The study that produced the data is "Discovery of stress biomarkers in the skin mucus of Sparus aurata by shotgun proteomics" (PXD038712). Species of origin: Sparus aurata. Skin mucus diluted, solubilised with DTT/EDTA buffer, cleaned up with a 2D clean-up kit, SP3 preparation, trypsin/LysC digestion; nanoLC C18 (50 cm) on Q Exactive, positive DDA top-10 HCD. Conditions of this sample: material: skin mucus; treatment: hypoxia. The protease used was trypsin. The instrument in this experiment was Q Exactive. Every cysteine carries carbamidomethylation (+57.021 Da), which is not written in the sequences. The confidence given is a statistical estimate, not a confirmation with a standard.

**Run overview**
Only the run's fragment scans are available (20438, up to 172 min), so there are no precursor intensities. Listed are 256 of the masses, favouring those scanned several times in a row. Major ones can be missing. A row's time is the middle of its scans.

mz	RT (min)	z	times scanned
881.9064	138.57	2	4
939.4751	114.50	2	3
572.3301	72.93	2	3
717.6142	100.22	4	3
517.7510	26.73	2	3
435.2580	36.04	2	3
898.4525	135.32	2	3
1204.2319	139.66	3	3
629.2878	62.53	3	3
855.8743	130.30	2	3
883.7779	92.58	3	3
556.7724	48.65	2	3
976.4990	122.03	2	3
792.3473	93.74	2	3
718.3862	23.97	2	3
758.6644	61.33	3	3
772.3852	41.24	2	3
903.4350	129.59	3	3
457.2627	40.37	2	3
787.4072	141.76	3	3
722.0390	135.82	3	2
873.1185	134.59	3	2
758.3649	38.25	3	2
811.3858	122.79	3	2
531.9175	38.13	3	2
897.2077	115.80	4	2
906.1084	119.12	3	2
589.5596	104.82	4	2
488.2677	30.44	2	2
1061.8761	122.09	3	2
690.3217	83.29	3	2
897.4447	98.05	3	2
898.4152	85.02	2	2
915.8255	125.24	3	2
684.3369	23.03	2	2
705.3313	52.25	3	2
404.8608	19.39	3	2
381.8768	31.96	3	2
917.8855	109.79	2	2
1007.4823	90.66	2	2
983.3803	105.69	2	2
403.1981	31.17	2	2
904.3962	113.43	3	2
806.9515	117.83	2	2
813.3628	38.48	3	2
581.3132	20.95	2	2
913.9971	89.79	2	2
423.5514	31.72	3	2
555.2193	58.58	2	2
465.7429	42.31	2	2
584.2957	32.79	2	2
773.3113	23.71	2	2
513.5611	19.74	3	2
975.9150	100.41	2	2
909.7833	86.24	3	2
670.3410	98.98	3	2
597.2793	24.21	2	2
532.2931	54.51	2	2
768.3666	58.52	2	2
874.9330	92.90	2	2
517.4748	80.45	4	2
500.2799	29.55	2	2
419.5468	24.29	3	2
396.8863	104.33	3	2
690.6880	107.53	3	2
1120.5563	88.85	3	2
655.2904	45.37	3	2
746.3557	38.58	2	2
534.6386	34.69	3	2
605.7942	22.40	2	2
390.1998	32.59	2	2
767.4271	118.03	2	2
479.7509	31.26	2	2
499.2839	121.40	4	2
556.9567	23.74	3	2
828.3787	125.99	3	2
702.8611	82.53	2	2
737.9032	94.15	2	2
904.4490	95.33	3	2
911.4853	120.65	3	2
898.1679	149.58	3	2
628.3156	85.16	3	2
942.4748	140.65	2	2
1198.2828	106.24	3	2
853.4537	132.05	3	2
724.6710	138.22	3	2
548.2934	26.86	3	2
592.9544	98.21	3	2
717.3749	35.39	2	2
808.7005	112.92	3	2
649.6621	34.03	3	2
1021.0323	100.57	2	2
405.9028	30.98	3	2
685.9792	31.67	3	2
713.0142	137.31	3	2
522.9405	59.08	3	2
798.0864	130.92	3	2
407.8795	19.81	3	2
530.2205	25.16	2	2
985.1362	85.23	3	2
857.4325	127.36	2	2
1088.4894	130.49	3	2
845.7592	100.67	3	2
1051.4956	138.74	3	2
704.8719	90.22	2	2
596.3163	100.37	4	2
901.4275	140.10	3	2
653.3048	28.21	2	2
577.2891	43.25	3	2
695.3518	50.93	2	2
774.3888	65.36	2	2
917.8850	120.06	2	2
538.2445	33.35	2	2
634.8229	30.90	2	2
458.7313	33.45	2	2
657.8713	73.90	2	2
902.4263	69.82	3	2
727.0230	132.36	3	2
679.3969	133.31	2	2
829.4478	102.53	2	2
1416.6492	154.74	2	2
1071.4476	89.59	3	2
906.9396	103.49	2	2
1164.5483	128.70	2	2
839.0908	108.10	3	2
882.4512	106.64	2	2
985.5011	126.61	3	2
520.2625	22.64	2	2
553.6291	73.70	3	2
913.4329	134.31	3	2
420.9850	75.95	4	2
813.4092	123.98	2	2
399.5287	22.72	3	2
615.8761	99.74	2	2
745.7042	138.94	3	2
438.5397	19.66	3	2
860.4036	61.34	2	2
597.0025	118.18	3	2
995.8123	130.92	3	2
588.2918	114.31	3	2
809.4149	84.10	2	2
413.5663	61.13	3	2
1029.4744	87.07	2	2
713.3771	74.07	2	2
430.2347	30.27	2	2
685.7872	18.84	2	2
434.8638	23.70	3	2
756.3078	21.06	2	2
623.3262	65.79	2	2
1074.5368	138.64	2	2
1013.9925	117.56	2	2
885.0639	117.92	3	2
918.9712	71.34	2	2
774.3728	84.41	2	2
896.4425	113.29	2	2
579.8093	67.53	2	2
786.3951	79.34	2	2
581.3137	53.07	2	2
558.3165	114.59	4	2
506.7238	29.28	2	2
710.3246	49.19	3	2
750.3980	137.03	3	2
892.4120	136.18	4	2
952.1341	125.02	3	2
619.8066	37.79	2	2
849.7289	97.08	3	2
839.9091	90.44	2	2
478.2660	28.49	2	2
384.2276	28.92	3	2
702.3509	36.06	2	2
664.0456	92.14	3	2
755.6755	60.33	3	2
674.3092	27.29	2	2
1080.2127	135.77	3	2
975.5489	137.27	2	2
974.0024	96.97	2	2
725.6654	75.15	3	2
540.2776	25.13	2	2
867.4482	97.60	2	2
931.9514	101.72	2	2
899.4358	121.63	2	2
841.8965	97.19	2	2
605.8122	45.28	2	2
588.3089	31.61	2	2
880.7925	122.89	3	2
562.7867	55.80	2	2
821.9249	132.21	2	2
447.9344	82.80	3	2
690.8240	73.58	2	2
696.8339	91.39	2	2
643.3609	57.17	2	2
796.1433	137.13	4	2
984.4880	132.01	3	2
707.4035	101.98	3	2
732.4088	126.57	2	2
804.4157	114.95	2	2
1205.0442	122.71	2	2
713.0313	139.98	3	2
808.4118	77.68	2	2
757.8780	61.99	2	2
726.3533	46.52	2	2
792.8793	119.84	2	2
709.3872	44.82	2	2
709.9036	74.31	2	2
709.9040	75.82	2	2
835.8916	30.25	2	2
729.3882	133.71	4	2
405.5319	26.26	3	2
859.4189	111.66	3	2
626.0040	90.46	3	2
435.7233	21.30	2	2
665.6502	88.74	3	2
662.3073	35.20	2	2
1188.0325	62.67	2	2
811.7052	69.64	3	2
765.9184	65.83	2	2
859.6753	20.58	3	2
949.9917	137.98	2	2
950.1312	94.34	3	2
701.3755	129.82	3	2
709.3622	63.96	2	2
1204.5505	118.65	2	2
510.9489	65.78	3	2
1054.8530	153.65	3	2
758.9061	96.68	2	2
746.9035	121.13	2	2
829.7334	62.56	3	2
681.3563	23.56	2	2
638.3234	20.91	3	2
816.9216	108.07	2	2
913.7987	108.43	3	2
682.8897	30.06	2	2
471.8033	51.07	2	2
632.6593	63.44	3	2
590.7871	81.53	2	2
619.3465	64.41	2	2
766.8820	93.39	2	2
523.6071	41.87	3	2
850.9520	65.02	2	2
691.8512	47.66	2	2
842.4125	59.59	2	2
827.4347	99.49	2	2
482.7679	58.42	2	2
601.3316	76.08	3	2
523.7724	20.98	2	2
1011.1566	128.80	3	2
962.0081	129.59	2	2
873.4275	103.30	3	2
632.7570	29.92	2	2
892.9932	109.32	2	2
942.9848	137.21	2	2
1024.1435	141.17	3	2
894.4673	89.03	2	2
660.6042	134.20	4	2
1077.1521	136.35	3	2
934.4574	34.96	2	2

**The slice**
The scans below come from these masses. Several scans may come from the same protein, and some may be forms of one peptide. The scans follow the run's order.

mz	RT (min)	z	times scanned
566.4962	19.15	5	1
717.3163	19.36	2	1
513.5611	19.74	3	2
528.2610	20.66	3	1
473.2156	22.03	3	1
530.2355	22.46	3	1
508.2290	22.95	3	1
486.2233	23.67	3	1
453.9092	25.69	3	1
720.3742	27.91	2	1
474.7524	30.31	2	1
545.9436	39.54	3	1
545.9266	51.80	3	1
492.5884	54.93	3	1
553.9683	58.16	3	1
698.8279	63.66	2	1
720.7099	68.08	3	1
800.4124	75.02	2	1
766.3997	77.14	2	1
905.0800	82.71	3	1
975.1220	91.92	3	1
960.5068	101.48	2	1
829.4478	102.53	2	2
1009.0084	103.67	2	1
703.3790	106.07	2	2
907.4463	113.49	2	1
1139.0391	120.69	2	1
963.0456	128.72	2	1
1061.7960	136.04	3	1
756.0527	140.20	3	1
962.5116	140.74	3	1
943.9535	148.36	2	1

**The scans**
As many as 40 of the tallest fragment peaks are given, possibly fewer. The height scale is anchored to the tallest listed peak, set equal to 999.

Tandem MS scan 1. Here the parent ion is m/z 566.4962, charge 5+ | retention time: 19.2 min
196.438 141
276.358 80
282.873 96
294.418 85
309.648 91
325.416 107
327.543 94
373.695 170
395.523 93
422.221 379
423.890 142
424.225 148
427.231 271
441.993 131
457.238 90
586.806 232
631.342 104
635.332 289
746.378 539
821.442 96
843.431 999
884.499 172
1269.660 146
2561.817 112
Peak annotations:
ion	m/z
y7	746.378
y7++	373.695
y8 +P	843.431
y8++	422.221
y12++	586.806
y13 +P	1269.660
y13++	635.332
y13+++	423.890
b13+++	424.225
internal-PSGGK	427.231
Suggested sequence: TSTTARPAASKPTSTTPSGGKPPASQTSR
Estimated probability: 0.60
Source protein: BTB/POZ domain-containing protein (A0A671Y737), if the peptide is right

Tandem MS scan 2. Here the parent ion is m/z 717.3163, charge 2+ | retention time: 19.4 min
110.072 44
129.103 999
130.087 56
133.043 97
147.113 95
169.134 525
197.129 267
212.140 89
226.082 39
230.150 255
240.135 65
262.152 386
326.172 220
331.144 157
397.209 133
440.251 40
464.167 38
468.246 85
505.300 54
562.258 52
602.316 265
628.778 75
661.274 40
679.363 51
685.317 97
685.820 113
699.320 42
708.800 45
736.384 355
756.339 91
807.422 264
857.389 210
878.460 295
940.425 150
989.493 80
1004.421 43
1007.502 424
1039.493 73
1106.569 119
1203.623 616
Peak annotations:
ion	m/z
y2 +SR	262.152
y5 +NAD	562.258
y6 +H	699.320
y7 +G	756.339
y8 +T	857.389
y9 +M(+15.99)	1004.421
b3 +IGC	331.144
y9-CH4SO	940.425
y10-CH4SO	1039.493
p-CH4SO++	685.317
p-NH3++	708.800
Imm-H	110.072
Imm-C(cam)	133.043
p-CH4SO++ isotope	685.820
Suggested sequence: IGCVM(+15.99)TGHNADSR
Estimated probability: 0.90
Source protein: Proteasome subunit alpha type (LOC115597562, A0A671UPK0)
Probably mixed in: TKPVEAAGSSTGSIK (2+), giving y1 147.113, b2 230.150, y5 505.300, y7 679.363, y8 736.384, y9 807.422, y10 878.460, y11 1007.502, y12 1106.569, y13 1203.623

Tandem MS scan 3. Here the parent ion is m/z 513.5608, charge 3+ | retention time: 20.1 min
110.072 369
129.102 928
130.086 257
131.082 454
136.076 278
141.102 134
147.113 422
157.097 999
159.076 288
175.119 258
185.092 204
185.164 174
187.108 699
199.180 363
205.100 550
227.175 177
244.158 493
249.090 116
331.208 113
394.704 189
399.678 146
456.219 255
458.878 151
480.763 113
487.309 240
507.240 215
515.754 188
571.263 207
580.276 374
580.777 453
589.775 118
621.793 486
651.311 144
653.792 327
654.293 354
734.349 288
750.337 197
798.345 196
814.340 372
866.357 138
Peak annotations:
ion	m/z
y1 +R	175.119
y4 +VRG	487.309
y4++	244.158
y7++ +GED	394.704
y9++ +QN	515.754
y10++ +E	580.276
y11++ +M(+15.99)	653.792
y9-NH3++	507.240
y11-CH4SO++	621.793
a2	205.100
y10++ isotope	580.777
y11++ isotope	654.293
Suggested sequence: TMM(+15.99)EQNGEDVRGR
Estimated probability: 0.85
Also possible: TM(+15.99)MEQNGEDVRGR, 0.15
Same sequence; the site is what is uncertain.
Source protein: Apolipoprotein Eb (apoeb, A0A2R2UKZ3)

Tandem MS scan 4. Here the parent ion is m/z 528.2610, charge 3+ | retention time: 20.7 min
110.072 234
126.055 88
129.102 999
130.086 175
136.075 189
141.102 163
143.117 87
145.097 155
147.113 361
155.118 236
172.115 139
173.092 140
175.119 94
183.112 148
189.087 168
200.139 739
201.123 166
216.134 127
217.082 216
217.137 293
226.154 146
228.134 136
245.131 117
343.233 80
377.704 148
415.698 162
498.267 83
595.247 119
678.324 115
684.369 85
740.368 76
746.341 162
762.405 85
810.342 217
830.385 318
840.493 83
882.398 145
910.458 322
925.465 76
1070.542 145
Peak annotations:
ion	m/z
y1 +K	147.113
y6	684.369
y8 +PE	910.458
y12++	678.324
b2 +NI	228.134
y1-H2O	129.102
y1-NH3	130.086
a2	200.139
Imm-H	110.072
Suggested sequence: NIDDSKPESLEAHK
Estimated probability: 0.90
Source protein: Importin-11 (IPO11, A0A671TII7)

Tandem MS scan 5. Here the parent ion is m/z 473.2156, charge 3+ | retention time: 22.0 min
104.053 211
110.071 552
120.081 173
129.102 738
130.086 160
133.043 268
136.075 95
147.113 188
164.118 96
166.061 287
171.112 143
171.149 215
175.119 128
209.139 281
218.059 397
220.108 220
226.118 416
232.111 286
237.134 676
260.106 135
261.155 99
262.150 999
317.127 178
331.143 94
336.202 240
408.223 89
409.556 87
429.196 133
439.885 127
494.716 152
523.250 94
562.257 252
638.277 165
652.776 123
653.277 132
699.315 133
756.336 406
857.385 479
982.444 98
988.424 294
Compared with scan 2, this peptide measures about 15.99 Da lighter. The peaks in common include scan 2's b3, y2, y5, y6, y7 and y8. Shifted by that mass: scan 2's y9 to 988.424.
Peak annotations:
ion	m/z
y1 +R	175.119
y2 +S	262.150
y5 +NAD	562.257
y6 +H	699.315
y7 +G	756.336
y8 +T	857.385
y8++	429.196
y9 +M	988.424
y9++	494.716
y12++ +GCV	652.776
b2 +IG	171.112
b3 +C	331.143
internal-GC	218.059
internal-CV-CO	232.111
internal-CV	260.106
internal-GCV	317.127
Imm-M	104.053
Imm-H	110.071
Imm-C(cam)	133.043
y12++ isotope	653.277
Suggested sequence: IGCVMTGHNADSR
Estimated probability: 0.99
Source protein: Proteasome subunit alpha type (LOC115597562, A0A671UPK0)
Probably mixed in: VHVVTDKDDFNK (3+), giving y1 147.113, b2 237.134, y2 261.155, b3 336.202, y3 408.223, y4 523.250, y5 638.277, y8 982.444

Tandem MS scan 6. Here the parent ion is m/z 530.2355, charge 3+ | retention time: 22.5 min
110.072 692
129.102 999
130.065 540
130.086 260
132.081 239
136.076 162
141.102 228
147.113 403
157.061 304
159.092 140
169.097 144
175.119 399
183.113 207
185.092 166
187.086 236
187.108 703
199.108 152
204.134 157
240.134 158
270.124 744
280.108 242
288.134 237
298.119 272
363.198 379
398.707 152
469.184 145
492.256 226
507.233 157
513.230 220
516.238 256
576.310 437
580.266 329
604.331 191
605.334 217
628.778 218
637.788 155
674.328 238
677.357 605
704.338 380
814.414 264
Peak annotations:
ion	m/z
y1 +R	175.119
y3 +ST	363.198
y5 +NV	576.310
y6 +T	677.357
y7 +H	814.414
y9++ +GC	516.238
y11++ +GA	580.266
y7-H2O++	398.707
y9-H2O++	507.233
y12-NH3++	628.778
b2-H2O	298.119
b4-H2O	469.184
a2	288.134
Imm-H	110.072
Imm-W	159.092
Suggested sequence: EWNGAGCHTNVSTR
Estimated probability: 0.99
Source protein: Glutamine synthetase (LOC115592361, A0A671YVC0)

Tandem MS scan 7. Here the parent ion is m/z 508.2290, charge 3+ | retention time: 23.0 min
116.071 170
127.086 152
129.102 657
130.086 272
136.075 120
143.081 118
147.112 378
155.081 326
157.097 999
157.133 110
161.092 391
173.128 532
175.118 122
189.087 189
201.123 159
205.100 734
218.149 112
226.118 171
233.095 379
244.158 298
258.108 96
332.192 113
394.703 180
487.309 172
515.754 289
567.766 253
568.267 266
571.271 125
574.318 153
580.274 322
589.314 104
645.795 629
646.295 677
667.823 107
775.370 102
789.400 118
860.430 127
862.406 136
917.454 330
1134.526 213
Relative to scan 3, the neutral mass is about 16.00 Da lighter. The peaks in common include that scan's y1, y4, y4++, y7++, y9++ and y10++. Shifted by that mass, divided by the ion's charge: that scan's y11++ to 645.795.
Peak annotations:
ion	m/z
y1 +R	175.118
y4 +VRG	487.309
y4++	244.158
y7++ +GED	394.703
y9++ +QN	515.754
y10++ +E	580.274
y11++ +M	645.795
b2 +TM	233.095
y10-H2O++	571.271
a2	205.100
y11++ isotope	646.295
Suggested sequence: TMMEQNGEDVRGR
Estimated probability: 0.99
Source protein: Apolipoprotein Eb (apoeb, A0A2R2UKZ3)

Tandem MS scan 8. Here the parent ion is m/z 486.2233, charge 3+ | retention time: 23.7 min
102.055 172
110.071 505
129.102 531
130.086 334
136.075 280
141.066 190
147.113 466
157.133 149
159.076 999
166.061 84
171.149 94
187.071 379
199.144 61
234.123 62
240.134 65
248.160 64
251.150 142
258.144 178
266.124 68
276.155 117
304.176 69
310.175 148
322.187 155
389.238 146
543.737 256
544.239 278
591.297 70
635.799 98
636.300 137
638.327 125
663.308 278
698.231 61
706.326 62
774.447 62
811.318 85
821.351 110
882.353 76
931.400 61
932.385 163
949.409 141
Peak annotations:
ion	m/z
y1 +K	147.113
y2 +E	276.155
y3 +L	389.238
y5 +SD	591.297
y6 +D	706.326
y7 +D	821.351
y8 +Q	949.409
y9++ +H	543.737
y11++ +AL	635.799
b2 +DA	187.071
y1-H2O	129.102
y1-NH3	130.086
y2-H2O	258.144
y8-H2O	931.400
y8-NH3	932.385
a2	159.076
internal-LH	251.150
internal-HQ	266.124
internal-ALH	322.187
Imm-E	102.055
Imm-H	110.071
y9++ isotope	544.239
y11++ isotope	636.300
Suggested sequence: DAALHQDDSDLEK
Estimated probability: 0.99
Source protein: Dynein cytoplasmic 1 intermediate chain 2 (DYNC1I2, A0A671YSB8)

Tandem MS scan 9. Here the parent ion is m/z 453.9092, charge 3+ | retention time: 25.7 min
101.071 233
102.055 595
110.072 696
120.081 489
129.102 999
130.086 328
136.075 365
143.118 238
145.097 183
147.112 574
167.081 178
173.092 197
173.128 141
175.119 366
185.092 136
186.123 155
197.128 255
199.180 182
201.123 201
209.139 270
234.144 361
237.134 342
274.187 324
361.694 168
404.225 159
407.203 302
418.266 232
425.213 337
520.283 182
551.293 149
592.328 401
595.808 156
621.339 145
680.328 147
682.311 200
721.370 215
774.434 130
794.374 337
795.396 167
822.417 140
Peak annotations:
ion	m/z
y1 +K	147.112
y2 +S	234.144
y4 +AL	418.266
y6 +SS	592.328
y7 +E	721.370
y8 +T	822.417
b2 +HV	237.134
b4 +ST	425.213
y1-H2O	129.102
y1-NH3	130.086
y4-NH3++	201.123
b4-H2O	407.203
b5-H2O	520.283
b6-H2O	621.339
a2	209.139
Imm-E	102.055
Imm-H	110.072
Suggested sequence: HVSTLTESSALSK
Estimated probability: 0.99
Source protein: E3 UFM1-protein ligase 1 (UFL1, A0A671U8X2)

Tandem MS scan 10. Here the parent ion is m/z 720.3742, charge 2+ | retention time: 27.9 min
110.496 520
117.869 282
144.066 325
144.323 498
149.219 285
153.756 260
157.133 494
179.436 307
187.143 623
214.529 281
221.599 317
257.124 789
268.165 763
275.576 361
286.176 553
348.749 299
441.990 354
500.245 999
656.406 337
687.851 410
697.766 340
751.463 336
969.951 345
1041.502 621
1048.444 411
Peak annotations:
ion	m/z
y8	1041.502
b3 +TLA	286.176
b3-H2O	268.165
a2	187.143
Suggested sequence: TLAIELWSEYSK
Estimated probability: 0.45
Source protein: Zinc finger, HIT-type containing 2 (znhit2, A0A671XXK0), if the peptide is right

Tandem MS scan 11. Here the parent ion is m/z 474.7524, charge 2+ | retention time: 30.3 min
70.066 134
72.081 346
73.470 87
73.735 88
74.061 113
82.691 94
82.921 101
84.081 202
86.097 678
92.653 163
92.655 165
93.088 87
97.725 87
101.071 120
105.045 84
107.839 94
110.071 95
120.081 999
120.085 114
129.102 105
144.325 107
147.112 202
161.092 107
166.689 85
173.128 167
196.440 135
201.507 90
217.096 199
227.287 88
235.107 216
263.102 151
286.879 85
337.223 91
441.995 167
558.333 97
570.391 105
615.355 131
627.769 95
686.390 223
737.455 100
Peak annotations: no ion series assigned
Suggested sequence: no reliable match

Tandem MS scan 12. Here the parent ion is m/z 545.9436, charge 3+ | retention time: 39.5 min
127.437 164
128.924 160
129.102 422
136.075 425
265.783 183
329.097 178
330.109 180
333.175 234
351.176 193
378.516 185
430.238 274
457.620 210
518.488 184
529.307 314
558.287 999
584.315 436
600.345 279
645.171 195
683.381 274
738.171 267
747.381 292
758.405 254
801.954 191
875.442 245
Peak annotations:
ion	m/z
y3 +GEK	333.175
y5 +PQ	558.287
y7 +SL	758.405
b5	584.315
b6 +Y	747.381
y1-H2O	129.102
Imm-Y	136.075
Suggested sequence: AVRQEYMSLPQGEK
Estimated probability: 0.90
Source protein: Glutamine synthetase (LOC115592361, A0A671YVC0)

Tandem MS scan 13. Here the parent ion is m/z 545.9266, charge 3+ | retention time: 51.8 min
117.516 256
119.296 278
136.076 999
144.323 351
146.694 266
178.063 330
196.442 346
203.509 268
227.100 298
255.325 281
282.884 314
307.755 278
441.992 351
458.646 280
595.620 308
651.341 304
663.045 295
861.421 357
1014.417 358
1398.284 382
Peak annotations: no ion series assigned
Suggested sequence: unknown

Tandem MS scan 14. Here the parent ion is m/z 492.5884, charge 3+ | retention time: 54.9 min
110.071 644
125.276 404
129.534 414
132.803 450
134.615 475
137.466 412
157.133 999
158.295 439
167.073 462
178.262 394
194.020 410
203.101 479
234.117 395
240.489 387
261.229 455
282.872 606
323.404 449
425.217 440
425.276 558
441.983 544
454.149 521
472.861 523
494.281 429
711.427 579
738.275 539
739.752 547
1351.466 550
Peak annotations:
ion	m/z
y3 +YSR	425.217
Suggested sequence: ATFFGEVLSVYSR
Estimated probability: 0.60
Source protein: Proteasome assembly chaperone 1 (psmg1, A0A671TTW9), if the peptide is right

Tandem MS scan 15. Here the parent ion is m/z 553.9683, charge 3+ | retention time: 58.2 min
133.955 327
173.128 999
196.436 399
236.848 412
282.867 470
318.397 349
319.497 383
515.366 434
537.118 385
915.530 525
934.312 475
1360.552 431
Peak annotations:
ion	m/z
y4	515.366
y8	915.530
a2	173.128
Suggested sequence: SIQLDTSPSTDVLRK
Estimated probability: 0.60
Source protein: Proteasome assembly chaperone 1 (psmg1, A0A671TTW9), if the peptide is right

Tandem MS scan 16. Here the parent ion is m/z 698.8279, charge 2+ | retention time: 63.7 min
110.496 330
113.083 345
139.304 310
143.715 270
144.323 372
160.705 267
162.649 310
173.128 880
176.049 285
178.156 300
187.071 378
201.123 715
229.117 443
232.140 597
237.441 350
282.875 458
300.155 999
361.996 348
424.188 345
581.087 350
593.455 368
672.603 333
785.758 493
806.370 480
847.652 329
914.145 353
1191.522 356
Peak annotations:
ion	m/z
y2 +GR	232.140
y7	806.370
b2 +VE	229.117
b3 +A	300.155
a2	201.123
Suggested sequence: VEAYQWSVSDGR
Estimated probability: 0.90
Source protein: Phospholipase A2-activating protein (PLAA, A0A671YXC1)

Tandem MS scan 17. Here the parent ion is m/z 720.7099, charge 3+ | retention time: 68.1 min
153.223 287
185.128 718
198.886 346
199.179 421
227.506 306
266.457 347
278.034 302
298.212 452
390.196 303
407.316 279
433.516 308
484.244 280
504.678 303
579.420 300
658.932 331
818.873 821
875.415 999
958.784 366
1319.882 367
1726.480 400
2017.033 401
Peak annotations:
ion	m/z
y3 +NEK	390.196
y15++	818.873
y16++ +L	875.415
b2 +AL	185.128
b3 +L	298.212
Suggested sequence: ALLLLAQGSRDESTTVDNEK
Estimated probability: 0.90
Source protein: Annexin (ANXA3, A0A671XHX9)

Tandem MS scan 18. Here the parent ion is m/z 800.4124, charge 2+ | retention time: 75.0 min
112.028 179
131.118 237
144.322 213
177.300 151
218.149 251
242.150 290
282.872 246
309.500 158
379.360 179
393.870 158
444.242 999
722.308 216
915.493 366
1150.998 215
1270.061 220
Peak annotations:
ion	m/z
y2 +AK	218.149
y4 +PE	444.242
y8	915.493
b2 +LQ	242.150
Suggested sequence: LQTNNNPFNIPEAK
Estimated probability: 0.90
Source protein: V-rel avian reticuloendotheliosis viral oncogene homolog A (rela, A0A671TMQ7)

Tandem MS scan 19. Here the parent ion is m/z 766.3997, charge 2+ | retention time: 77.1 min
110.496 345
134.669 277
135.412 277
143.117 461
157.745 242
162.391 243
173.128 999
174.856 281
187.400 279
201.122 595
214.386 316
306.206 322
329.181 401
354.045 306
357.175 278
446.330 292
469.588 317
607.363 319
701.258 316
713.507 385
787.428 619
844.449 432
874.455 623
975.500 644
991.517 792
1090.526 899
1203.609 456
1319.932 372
Peak annotations:
ion	m/z
y7	787.428
y8 +S	874.455
y9 +T	975.500
y10 +D	1090.526
y11 +L	1203.609
b2 +SI	201.122
b3 +Q	329.181
a2	173.128
internal-QLD	357.175
Suggested sequence: SIQLDTSPSTDVLR
Estimated probability: 0.90
Source protein: Proteasome assembly chaperone 1 (psmg1, A0A671TTW9)

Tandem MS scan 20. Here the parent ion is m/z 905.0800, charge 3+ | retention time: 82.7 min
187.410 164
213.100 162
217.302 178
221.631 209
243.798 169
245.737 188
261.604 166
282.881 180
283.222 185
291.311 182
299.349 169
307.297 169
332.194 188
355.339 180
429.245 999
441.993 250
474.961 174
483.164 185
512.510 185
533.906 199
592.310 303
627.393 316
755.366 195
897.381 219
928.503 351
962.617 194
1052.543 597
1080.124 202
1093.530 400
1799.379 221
Peak annotations:
ion	m/z
y3 +GQK	332.194
y4 +P	429.245
y5 +Y	592.310
y6 +Y	755.366
y9 +PSL	1052.543
Suggested sequence: MGGEAMSHLNSSSGSVEPSLYYPGQK
Estimated probability: 0.60
Source protein: Far upstream element-binding protein 3-like (LOC115581238, A0A671TP45), if the peptide is right

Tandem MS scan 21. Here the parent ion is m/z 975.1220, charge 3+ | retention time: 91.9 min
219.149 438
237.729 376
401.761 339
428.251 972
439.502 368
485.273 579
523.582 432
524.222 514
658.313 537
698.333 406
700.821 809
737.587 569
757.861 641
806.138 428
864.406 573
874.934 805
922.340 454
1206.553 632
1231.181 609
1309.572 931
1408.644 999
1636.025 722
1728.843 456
Peak annotations:
ion	m/z
y4	428.251
y5 +G	485.273
y12	1309.572
y13 +V	1408.644
b10	1206.553
b12++ +HG	700.821
b15++ +IVD	864.406
a2	219.149
Suggested sequence: VFDYNGPREQHGIVDYMSEQAGPPSK as its M+2 isotope
Estimated probability: 0.90
Source protein: Protein disulfide-isomerase A4 (PDIA4, A0A671WKI0)

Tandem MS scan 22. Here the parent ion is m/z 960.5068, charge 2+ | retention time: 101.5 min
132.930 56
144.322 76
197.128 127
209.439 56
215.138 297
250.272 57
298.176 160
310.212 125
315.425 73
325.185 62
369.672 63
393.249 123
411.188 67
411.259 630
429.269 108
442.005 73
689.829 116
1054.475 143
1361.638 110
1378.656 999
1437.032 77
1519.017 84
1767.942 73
Peak annotations:
ion	m/z
y9	1054.475
y12 +PNL	1378.656
y12++	689.829
b2 +IT	215.138
b4 +LT	429.269
y12-NH3	1361.638
b2-H2O	197.128
b3-H2O	310.212
b4-H2O	411.259
internal-IPN	325.185
Suggested sequence: ITLTIPNLGNTSQQEYK
Estimated probability: 0.90
Source protein: Abraxas 2, BRISC complex subunit (ABRAXAS2, A0A671TRD2)

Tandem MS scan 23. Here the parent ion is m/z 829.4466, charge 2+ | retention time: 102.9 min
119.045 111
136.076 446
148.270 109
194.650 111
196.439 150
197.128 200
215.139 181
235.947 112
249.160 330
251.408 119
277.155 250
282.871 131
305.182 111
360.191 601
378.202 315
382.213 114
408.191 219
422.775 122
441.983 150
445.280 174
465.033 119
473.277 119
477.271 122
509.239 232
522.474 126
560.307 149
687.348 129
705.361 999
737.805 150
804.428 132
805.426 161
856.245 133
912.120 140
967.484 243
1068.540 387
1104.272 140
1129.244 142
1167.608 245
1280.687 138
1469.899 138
Peak annotations:
ion	m/z
y3 +TCK	408.191
y4 +T	509.239
y6 +PV	705.361
y7 +V	804.428
y8 +Y	967.484
y9 +T	1068.540
y10 +V	1167.608
y11 +L	1280.687
b2 +LY	277.155
b3 +T	378.202
y6-H2O	687.348
b3-H2O	360.191
b4-H2O	473.277
a2	249.160
internal-VP	197.128
internal-TL	215.139
internal-YTLV	477.271
Imm-Y	136.076
Suggested sequence: LYTLVTYVPVTTCK
Estimated probability: 0.99
Source protein: Large ribosomal subunit protein eL31 (RPL31, A0A671WEN6)

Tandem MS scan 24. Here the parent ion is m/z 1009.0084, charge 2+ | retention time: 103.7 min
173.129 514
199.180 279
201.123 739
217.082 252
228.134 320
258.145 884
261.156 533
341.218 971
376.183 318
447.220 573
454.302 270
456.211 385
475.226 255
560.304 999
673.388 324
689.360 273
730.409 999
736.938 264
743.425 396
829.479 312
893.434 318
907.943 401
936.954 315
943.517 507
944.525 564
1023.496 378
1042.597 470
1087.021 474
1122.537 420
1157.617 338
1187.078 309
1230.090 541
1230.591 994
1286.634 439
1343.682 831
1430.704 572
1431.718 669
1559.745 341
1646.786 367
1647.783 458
Peak annotations:
ion	m/z
y3 +GGK	261.156
y4 +D	376.183
y5 +A	447.220
y6 +L	560.304
y7 +I	673.388
y8 +G	730.409
y9 +V	829.479
y10 +N	943.517
y11 +V	1042.597
y12 +D	1157.617
y14 +GE	1343.682
y15 +S	1430.704
y16 +E	1559.745
y17 +S	1646.786
b2 +SL	201.123
b3 +G	258.145
a2	173.129
internal-SE	217.082
y10 isotope	944.525
y15 isotope	1431.718
y17 isotope	1647.783
Suggested sequence: SLGLSESGEDVNVGILADGGK
Estimated probability: 0.99
Source protein: Protein disulfide-isomerase A4 (PDIA4, A0A671WKI0)

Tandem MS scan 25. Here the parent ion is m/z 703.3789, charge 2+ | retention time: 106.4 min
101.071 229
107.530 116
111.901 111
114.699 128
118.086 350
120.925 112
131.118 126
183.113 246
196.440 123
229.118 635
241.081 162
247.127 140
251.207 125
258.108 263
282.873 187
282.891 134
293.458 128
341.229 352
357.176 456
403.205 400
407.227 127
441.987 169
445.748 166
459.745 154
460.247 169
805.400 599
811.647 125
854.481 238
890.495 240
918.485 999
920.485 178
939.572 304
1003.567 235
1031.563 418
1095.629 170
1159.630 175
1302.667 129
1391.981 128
Peak annotations: no ion series assigned
Suggested sequence: no peptide assigned

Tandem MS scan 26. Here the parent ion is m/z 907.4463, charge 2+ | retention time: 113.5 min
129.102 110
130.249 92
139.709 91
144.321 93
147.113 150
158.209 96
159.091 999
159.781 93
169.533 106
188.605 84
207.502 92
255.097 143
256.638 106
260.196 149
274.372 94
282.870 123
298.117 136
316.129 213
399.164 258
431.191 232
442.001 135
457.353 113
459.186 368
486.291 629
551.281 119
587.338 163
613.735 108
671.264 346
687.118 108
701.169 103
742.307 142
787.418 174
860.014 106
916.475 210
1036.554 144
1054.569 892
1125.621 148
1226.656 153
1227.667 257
Peak annotations:
ion	m/z
y1 +K	147.113
y2 +I	260.196
y4 +PE	486.291
y5 +T	587.338
y7 +AE	787.418
y10 +PAV	1054.569
y11 +A	1125.621
y12 +T	1226.656
b3 +(+42.01)-TEW	459.186
y1-H2O	129.102
y10-H2O	1036.554
b2-H2O	255.097
b5-H2O	671.264
b6-H2O	742.307
a3	431.191
internal-EW-H2O	298.117
internal-EW	316.129
Imm-W	159.091
Suggested sequence: (+42.01)-TEWETAPAVAETPEIK
Estimated probability: 0.99
Source protein: Small ribosomal subunit protein uS7 (PPT2, A0A671WYY7)

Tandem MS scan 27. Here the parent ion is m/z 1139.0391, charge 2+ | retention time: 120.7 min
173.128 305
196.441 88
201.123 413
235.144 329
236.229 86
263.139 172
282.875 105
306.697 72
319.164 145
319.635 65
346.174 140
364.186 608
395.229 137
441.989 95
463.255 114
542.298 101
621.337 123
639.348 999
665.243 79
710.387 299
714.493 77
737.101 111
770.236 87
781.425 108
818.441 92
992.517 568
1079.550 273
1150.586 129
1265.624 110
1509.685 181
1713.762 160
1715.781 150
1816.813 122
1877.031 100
Peak annotations:
ion	m/z
y3 +TFK	395.229
y4 +F	542.298
y5 +P	639.348
y6 +A	710.387
y7 +A	781.425
y9 +PN	992.517
y10 +S	1079.550
y11 +A	1150.586
y12 +D	1265.624
y14 +DE	1509.685
y16 +GF	1713.762
b2 +TV	201.123
b3 +Y	364.186
b4 +V	463.255
y5-H2O	621.337
b3-H2O	346.174
a2	173.128
internal-VY-CO	235.144
internal-VY	263.139
Suggested sequence: TVYVTGFDEDASPNAAPFTFK
Estimated probability: 0.99
Source protein: Uncharacterized LOC115591284 (LOC115591284, A0A671UTC1)

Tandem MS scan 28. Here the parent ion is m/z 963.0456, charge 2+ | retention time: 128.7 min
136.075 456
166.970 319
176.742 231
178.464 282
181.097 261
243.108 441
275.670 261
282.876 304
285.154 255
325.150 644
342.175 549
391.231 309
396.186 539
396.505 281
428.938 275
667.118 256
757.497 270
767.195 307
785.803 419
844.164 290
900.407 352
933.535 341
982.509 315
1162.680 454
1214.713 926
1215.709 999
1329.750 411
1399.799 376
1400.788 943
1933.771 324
Peak annotations:
ion	m/z
y3 +PFK	391.231
y9	933.535
y12 +PAL	1214.713
y14 +AN	1399.799
b2 +QN	243.108
b3 +V	342.175
b3-NH3	325.150
b4-NH3	396.186
internal-NVA	285.154
y12 isotope	1215.709
Suggested sequence: QNVAIANPALGVSVLSPFK
Estimated probability: 0.90
Source protein: Nectin cell adhesion molecule 1 (NECTIN1, A0A671XPF7)

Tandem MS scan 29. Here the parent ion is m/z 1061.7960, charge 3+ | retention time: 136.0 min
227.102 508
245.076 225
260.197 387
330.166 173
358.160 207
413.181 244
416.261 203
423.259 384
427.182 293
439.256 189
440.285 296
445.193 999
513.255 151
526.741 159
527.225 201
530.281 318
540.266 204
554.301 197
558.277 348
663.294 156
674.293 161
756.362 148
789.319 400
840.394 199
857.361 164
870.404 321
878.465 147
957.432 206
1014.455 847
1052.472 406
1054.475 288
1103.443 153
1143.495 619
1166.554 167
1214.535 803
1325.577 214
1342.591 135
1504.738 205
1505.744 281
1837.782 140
Peak annotations:
ion	m/z
y2 +LK	260.197
y3 +Y	423.259
y4 +M	554.301
y6 +SD	756.362
y7 +N	870.404
y8 +S	957.432
y9 +G	1014.455
y10 +E	1143.495
y11 +A	1214.535
y12 +Q	1342.591
y17	1837.782
b3 +SLE	330.166
b4 +D	445.193
b5 +I	558.277
y12-NH3	1325.577
b4-H2O	427.182
b5-H2O	540.266
a5	530.281
internal-PE	227.102
internal-ED	245.076
internal-LED	358.160
internal-PEW	413.181
internal-PEWN	527.225
internal-PEWNF	674.293
internal-PEWNFD	789.319
Suggested sequence: SLEDIPEWNFDGSSTYQAEGSNSDMYLK
Estimated probability: 0.99
Source protein: Glutamine synthetase (LOC115592361, A0A671YVC0)

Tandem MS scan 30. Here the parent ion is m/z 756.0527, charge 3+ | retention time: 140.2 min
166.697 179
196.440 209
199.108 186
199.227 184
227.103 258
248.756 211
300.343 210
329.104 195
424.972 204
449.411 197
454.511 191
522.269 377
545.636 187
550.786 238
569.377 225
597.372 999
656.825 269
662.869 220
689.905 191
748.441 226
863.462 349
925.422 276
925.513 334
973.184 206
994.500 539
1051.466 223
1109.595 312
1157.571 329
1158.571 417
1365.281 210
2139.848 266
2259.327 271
Peak annotations:
ion	m/z
y4	522.269
y6 +LL	748.441
y7 +D	863.462
y8 +M	994.500
y9 +Y	1157.571
b5	597.372
b10	1109.595
a5	569.377
y9 isotope	1158.571
Suggested sequence: IRDLVPESQAYMDLLAFER
Estimated probability: 0.90
Source protein: SWI/SNF related BAF chromatin remodeling complex subunit D2 (SMARCD2, A0A671UHL1)

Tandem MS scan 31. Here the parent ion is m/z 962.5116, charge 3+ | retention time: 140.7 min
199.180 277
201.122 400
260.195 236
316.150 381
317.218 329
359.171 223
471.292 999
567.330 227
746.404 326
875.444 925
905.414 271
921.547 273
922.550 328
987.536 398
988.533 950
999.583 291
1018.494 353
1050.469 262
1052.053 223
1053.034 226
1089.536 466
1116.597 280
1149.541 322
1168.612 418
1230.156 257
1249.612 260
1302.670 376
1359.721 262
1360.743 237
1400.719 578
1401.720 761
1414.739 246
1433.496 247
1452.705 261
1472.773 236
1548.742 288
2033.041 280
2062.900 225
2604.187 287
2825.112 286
Peak annotations:
ion	m/z
y2 +IK	260.195
y3 +G	317.218
y7	746.404
y8 +E	875.444
y9 +L	988.533
y10 +Q	1116.597
b2 +LS	201.122
b3 +D	316.150
b9	999.583
b13	1414.739
Suggested sequence: LSDISTLLRSQAEGLGQQLETQAEGIK
Estimated probability: 0.90
Source protein: Apolipoprotein Eb (apoeb, A0A2R2UKZ3)

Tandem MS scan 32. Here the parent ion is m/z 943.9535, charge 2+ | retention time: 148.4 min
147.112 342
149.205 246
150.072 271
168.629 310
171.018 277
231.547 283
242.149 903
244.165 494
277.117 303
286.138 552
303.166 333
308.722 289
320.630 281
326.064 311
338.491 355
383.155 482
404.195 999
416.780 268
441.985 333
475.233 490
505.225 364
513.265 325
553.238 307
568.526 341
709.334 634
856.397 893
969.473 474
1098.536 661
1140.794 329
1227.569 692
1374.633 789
Peak annotations:
ion	m/z
y1 +K	147.112
y2 +P	244.165
y3 +C	404.195
y4 +A	475.233
y6 +SF	709.334
y7 +F	856.397
y8 +L	969.473
y9 +E	1098.536
y10 +E	1227.569
y11 +F	1374.633
b3 +GDL	286.138
b5 +QV	513.265
internal-LQ	242.149
internal-FE	277.117
internal-VFEE	505.225
Suggested sequence: GDLQVFEELFSFACPK
Estimated probability: 0.99
Source protein: Eukaryotic translation initiation factor 3 subunit L (EIF3L, A0A671XK34)

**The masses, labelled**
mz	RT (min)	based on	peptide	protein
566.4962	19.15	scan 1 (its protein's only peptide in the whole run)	TSTTARPAASKPTSTTPSGGKPPASQTSR (uncertain)	BTB/POZ domain-containing protein (A0A671Y737), if the peptide is right (rests on one peptide)
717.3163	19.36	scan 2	IGCVM(+15.99)TGHNADSR	Proteasome subunit alpha type (A0A671UPK0)
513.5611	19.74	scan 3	TMM(+15.99)EQNGEDVRGR (site uncertain)	apoeb
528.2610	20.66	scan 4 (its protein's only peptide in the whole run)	NIDDSKPESLEAHK	IPO11 (rests on one peptide)
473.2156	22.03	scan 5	IGCVMTGHNADSR	Proteasome subunit alpha type (A0A671UPK0)
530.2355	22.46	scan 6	EWNGAGCHTNVSTR	Glutamine synthetase (A0A671YVC0)
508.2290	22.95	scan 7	TMMEQNGEDVRGR	apoeb
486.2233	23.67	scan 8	DAALHQDDSDLEK	DYNC1I2
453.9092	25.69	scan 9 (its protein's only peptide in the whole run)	HVSTLTESSALSK	UFL1 (rests on one peptide)
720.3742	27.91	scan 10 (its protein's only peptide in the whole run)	TLAIELWSEYSK (only a guess)	znhit2, if the peptide is right (rests on one peptide)
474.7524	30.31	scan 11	no label	-
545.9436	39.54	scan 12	AVRQEYMSLPQGEK	Glutamine synthetase (A0A671YVC0)
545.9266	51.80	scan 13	no label	-
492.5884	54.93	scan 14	ATFFGEVLSVYSR (uncertain)	psmg1, if the peptide is right
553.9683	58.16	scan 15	SIQLDTSPSTDVLRK (uncertain)	psmg1, if the peptide is right
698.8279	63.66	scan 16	VEAYQWSVSDGR	PLAA
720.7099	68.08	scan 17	ALLLLAQGSRDESTTVDNEK	ANXA3
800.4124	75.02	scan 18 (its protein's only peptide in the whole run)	LQTNNNPFNIPEAK	rela (rests on one peptide)
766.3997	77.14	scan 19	SIQLDTSPSTDVLR	psmg1
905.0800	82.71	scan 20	MGGEAMSHLNSSSGSVEPSLYYPGQK (uncertain)	Far upstream element-binding protein 3-like (A0A671TP45), if the peptide is right
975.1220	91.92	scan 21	VFDYNGPREQHGIVDYMSEQAGPPSK as its M+2 isotope	PDIA4
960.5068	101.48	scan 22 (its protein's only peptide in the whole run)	ITLTIPNLGNTSQQEYK	ABRAXAS2 (rests on one peptide)
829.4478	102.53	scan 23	LYTLVTYVPVTTCK	RPL31
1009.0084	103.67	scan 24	SLGLSESGEDVNVGILADGGK	PDIA4
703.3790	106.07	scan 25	no label	-
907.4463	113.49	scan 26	(+42.01)-TEWETAPAVAETPEIK	PPT2
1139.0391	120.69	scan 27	TVYVTGFDEDASPNAAPFTFK	Uncharacterized LOC115591284 (A0A671UTC1)
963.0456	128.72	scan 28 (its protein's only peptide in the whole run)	QNVAIANPALGVSVLSPFK	NECTIN1 (rests on one peptide)
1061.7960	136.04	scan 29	SLEDIPEWNFDGSSTYQAEGSNSDMYLK	Glutamine synthetase (A0A671YVC0)
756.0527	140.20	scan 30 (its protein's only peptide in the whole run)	IRDLVPESQAYMDLLAFER	SMARCD2 (rests on one peptide)
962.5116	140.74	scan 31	LSDISTLLRSQAEGLGQQLETQAEGIK	apoeb
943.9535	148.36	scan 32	GDLQVFEELFSFACPK	EIF3L

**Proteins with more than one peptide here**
- Scans 3, 7 and 31: 2 peptides of Apolipoprotein Eb (apoeb, A0A2R2UKZ3). These scans cover residues 129-141 and 201-227 of its 276 residues.
- Scans 6, 12 and 29: 3 peptides of Glutamine synthetase (LOC115592361, A0A671YVC0). These scans cover residues 13-26, 54-81 and 246-259 of its 368 residues.
- Scans 21 and 24: 2 peptides of Protein disulfide-isomerase A4 (PDIA4, A0A671WKI0). These scans cover residues 258-283 and 459-479 of its 640 residues.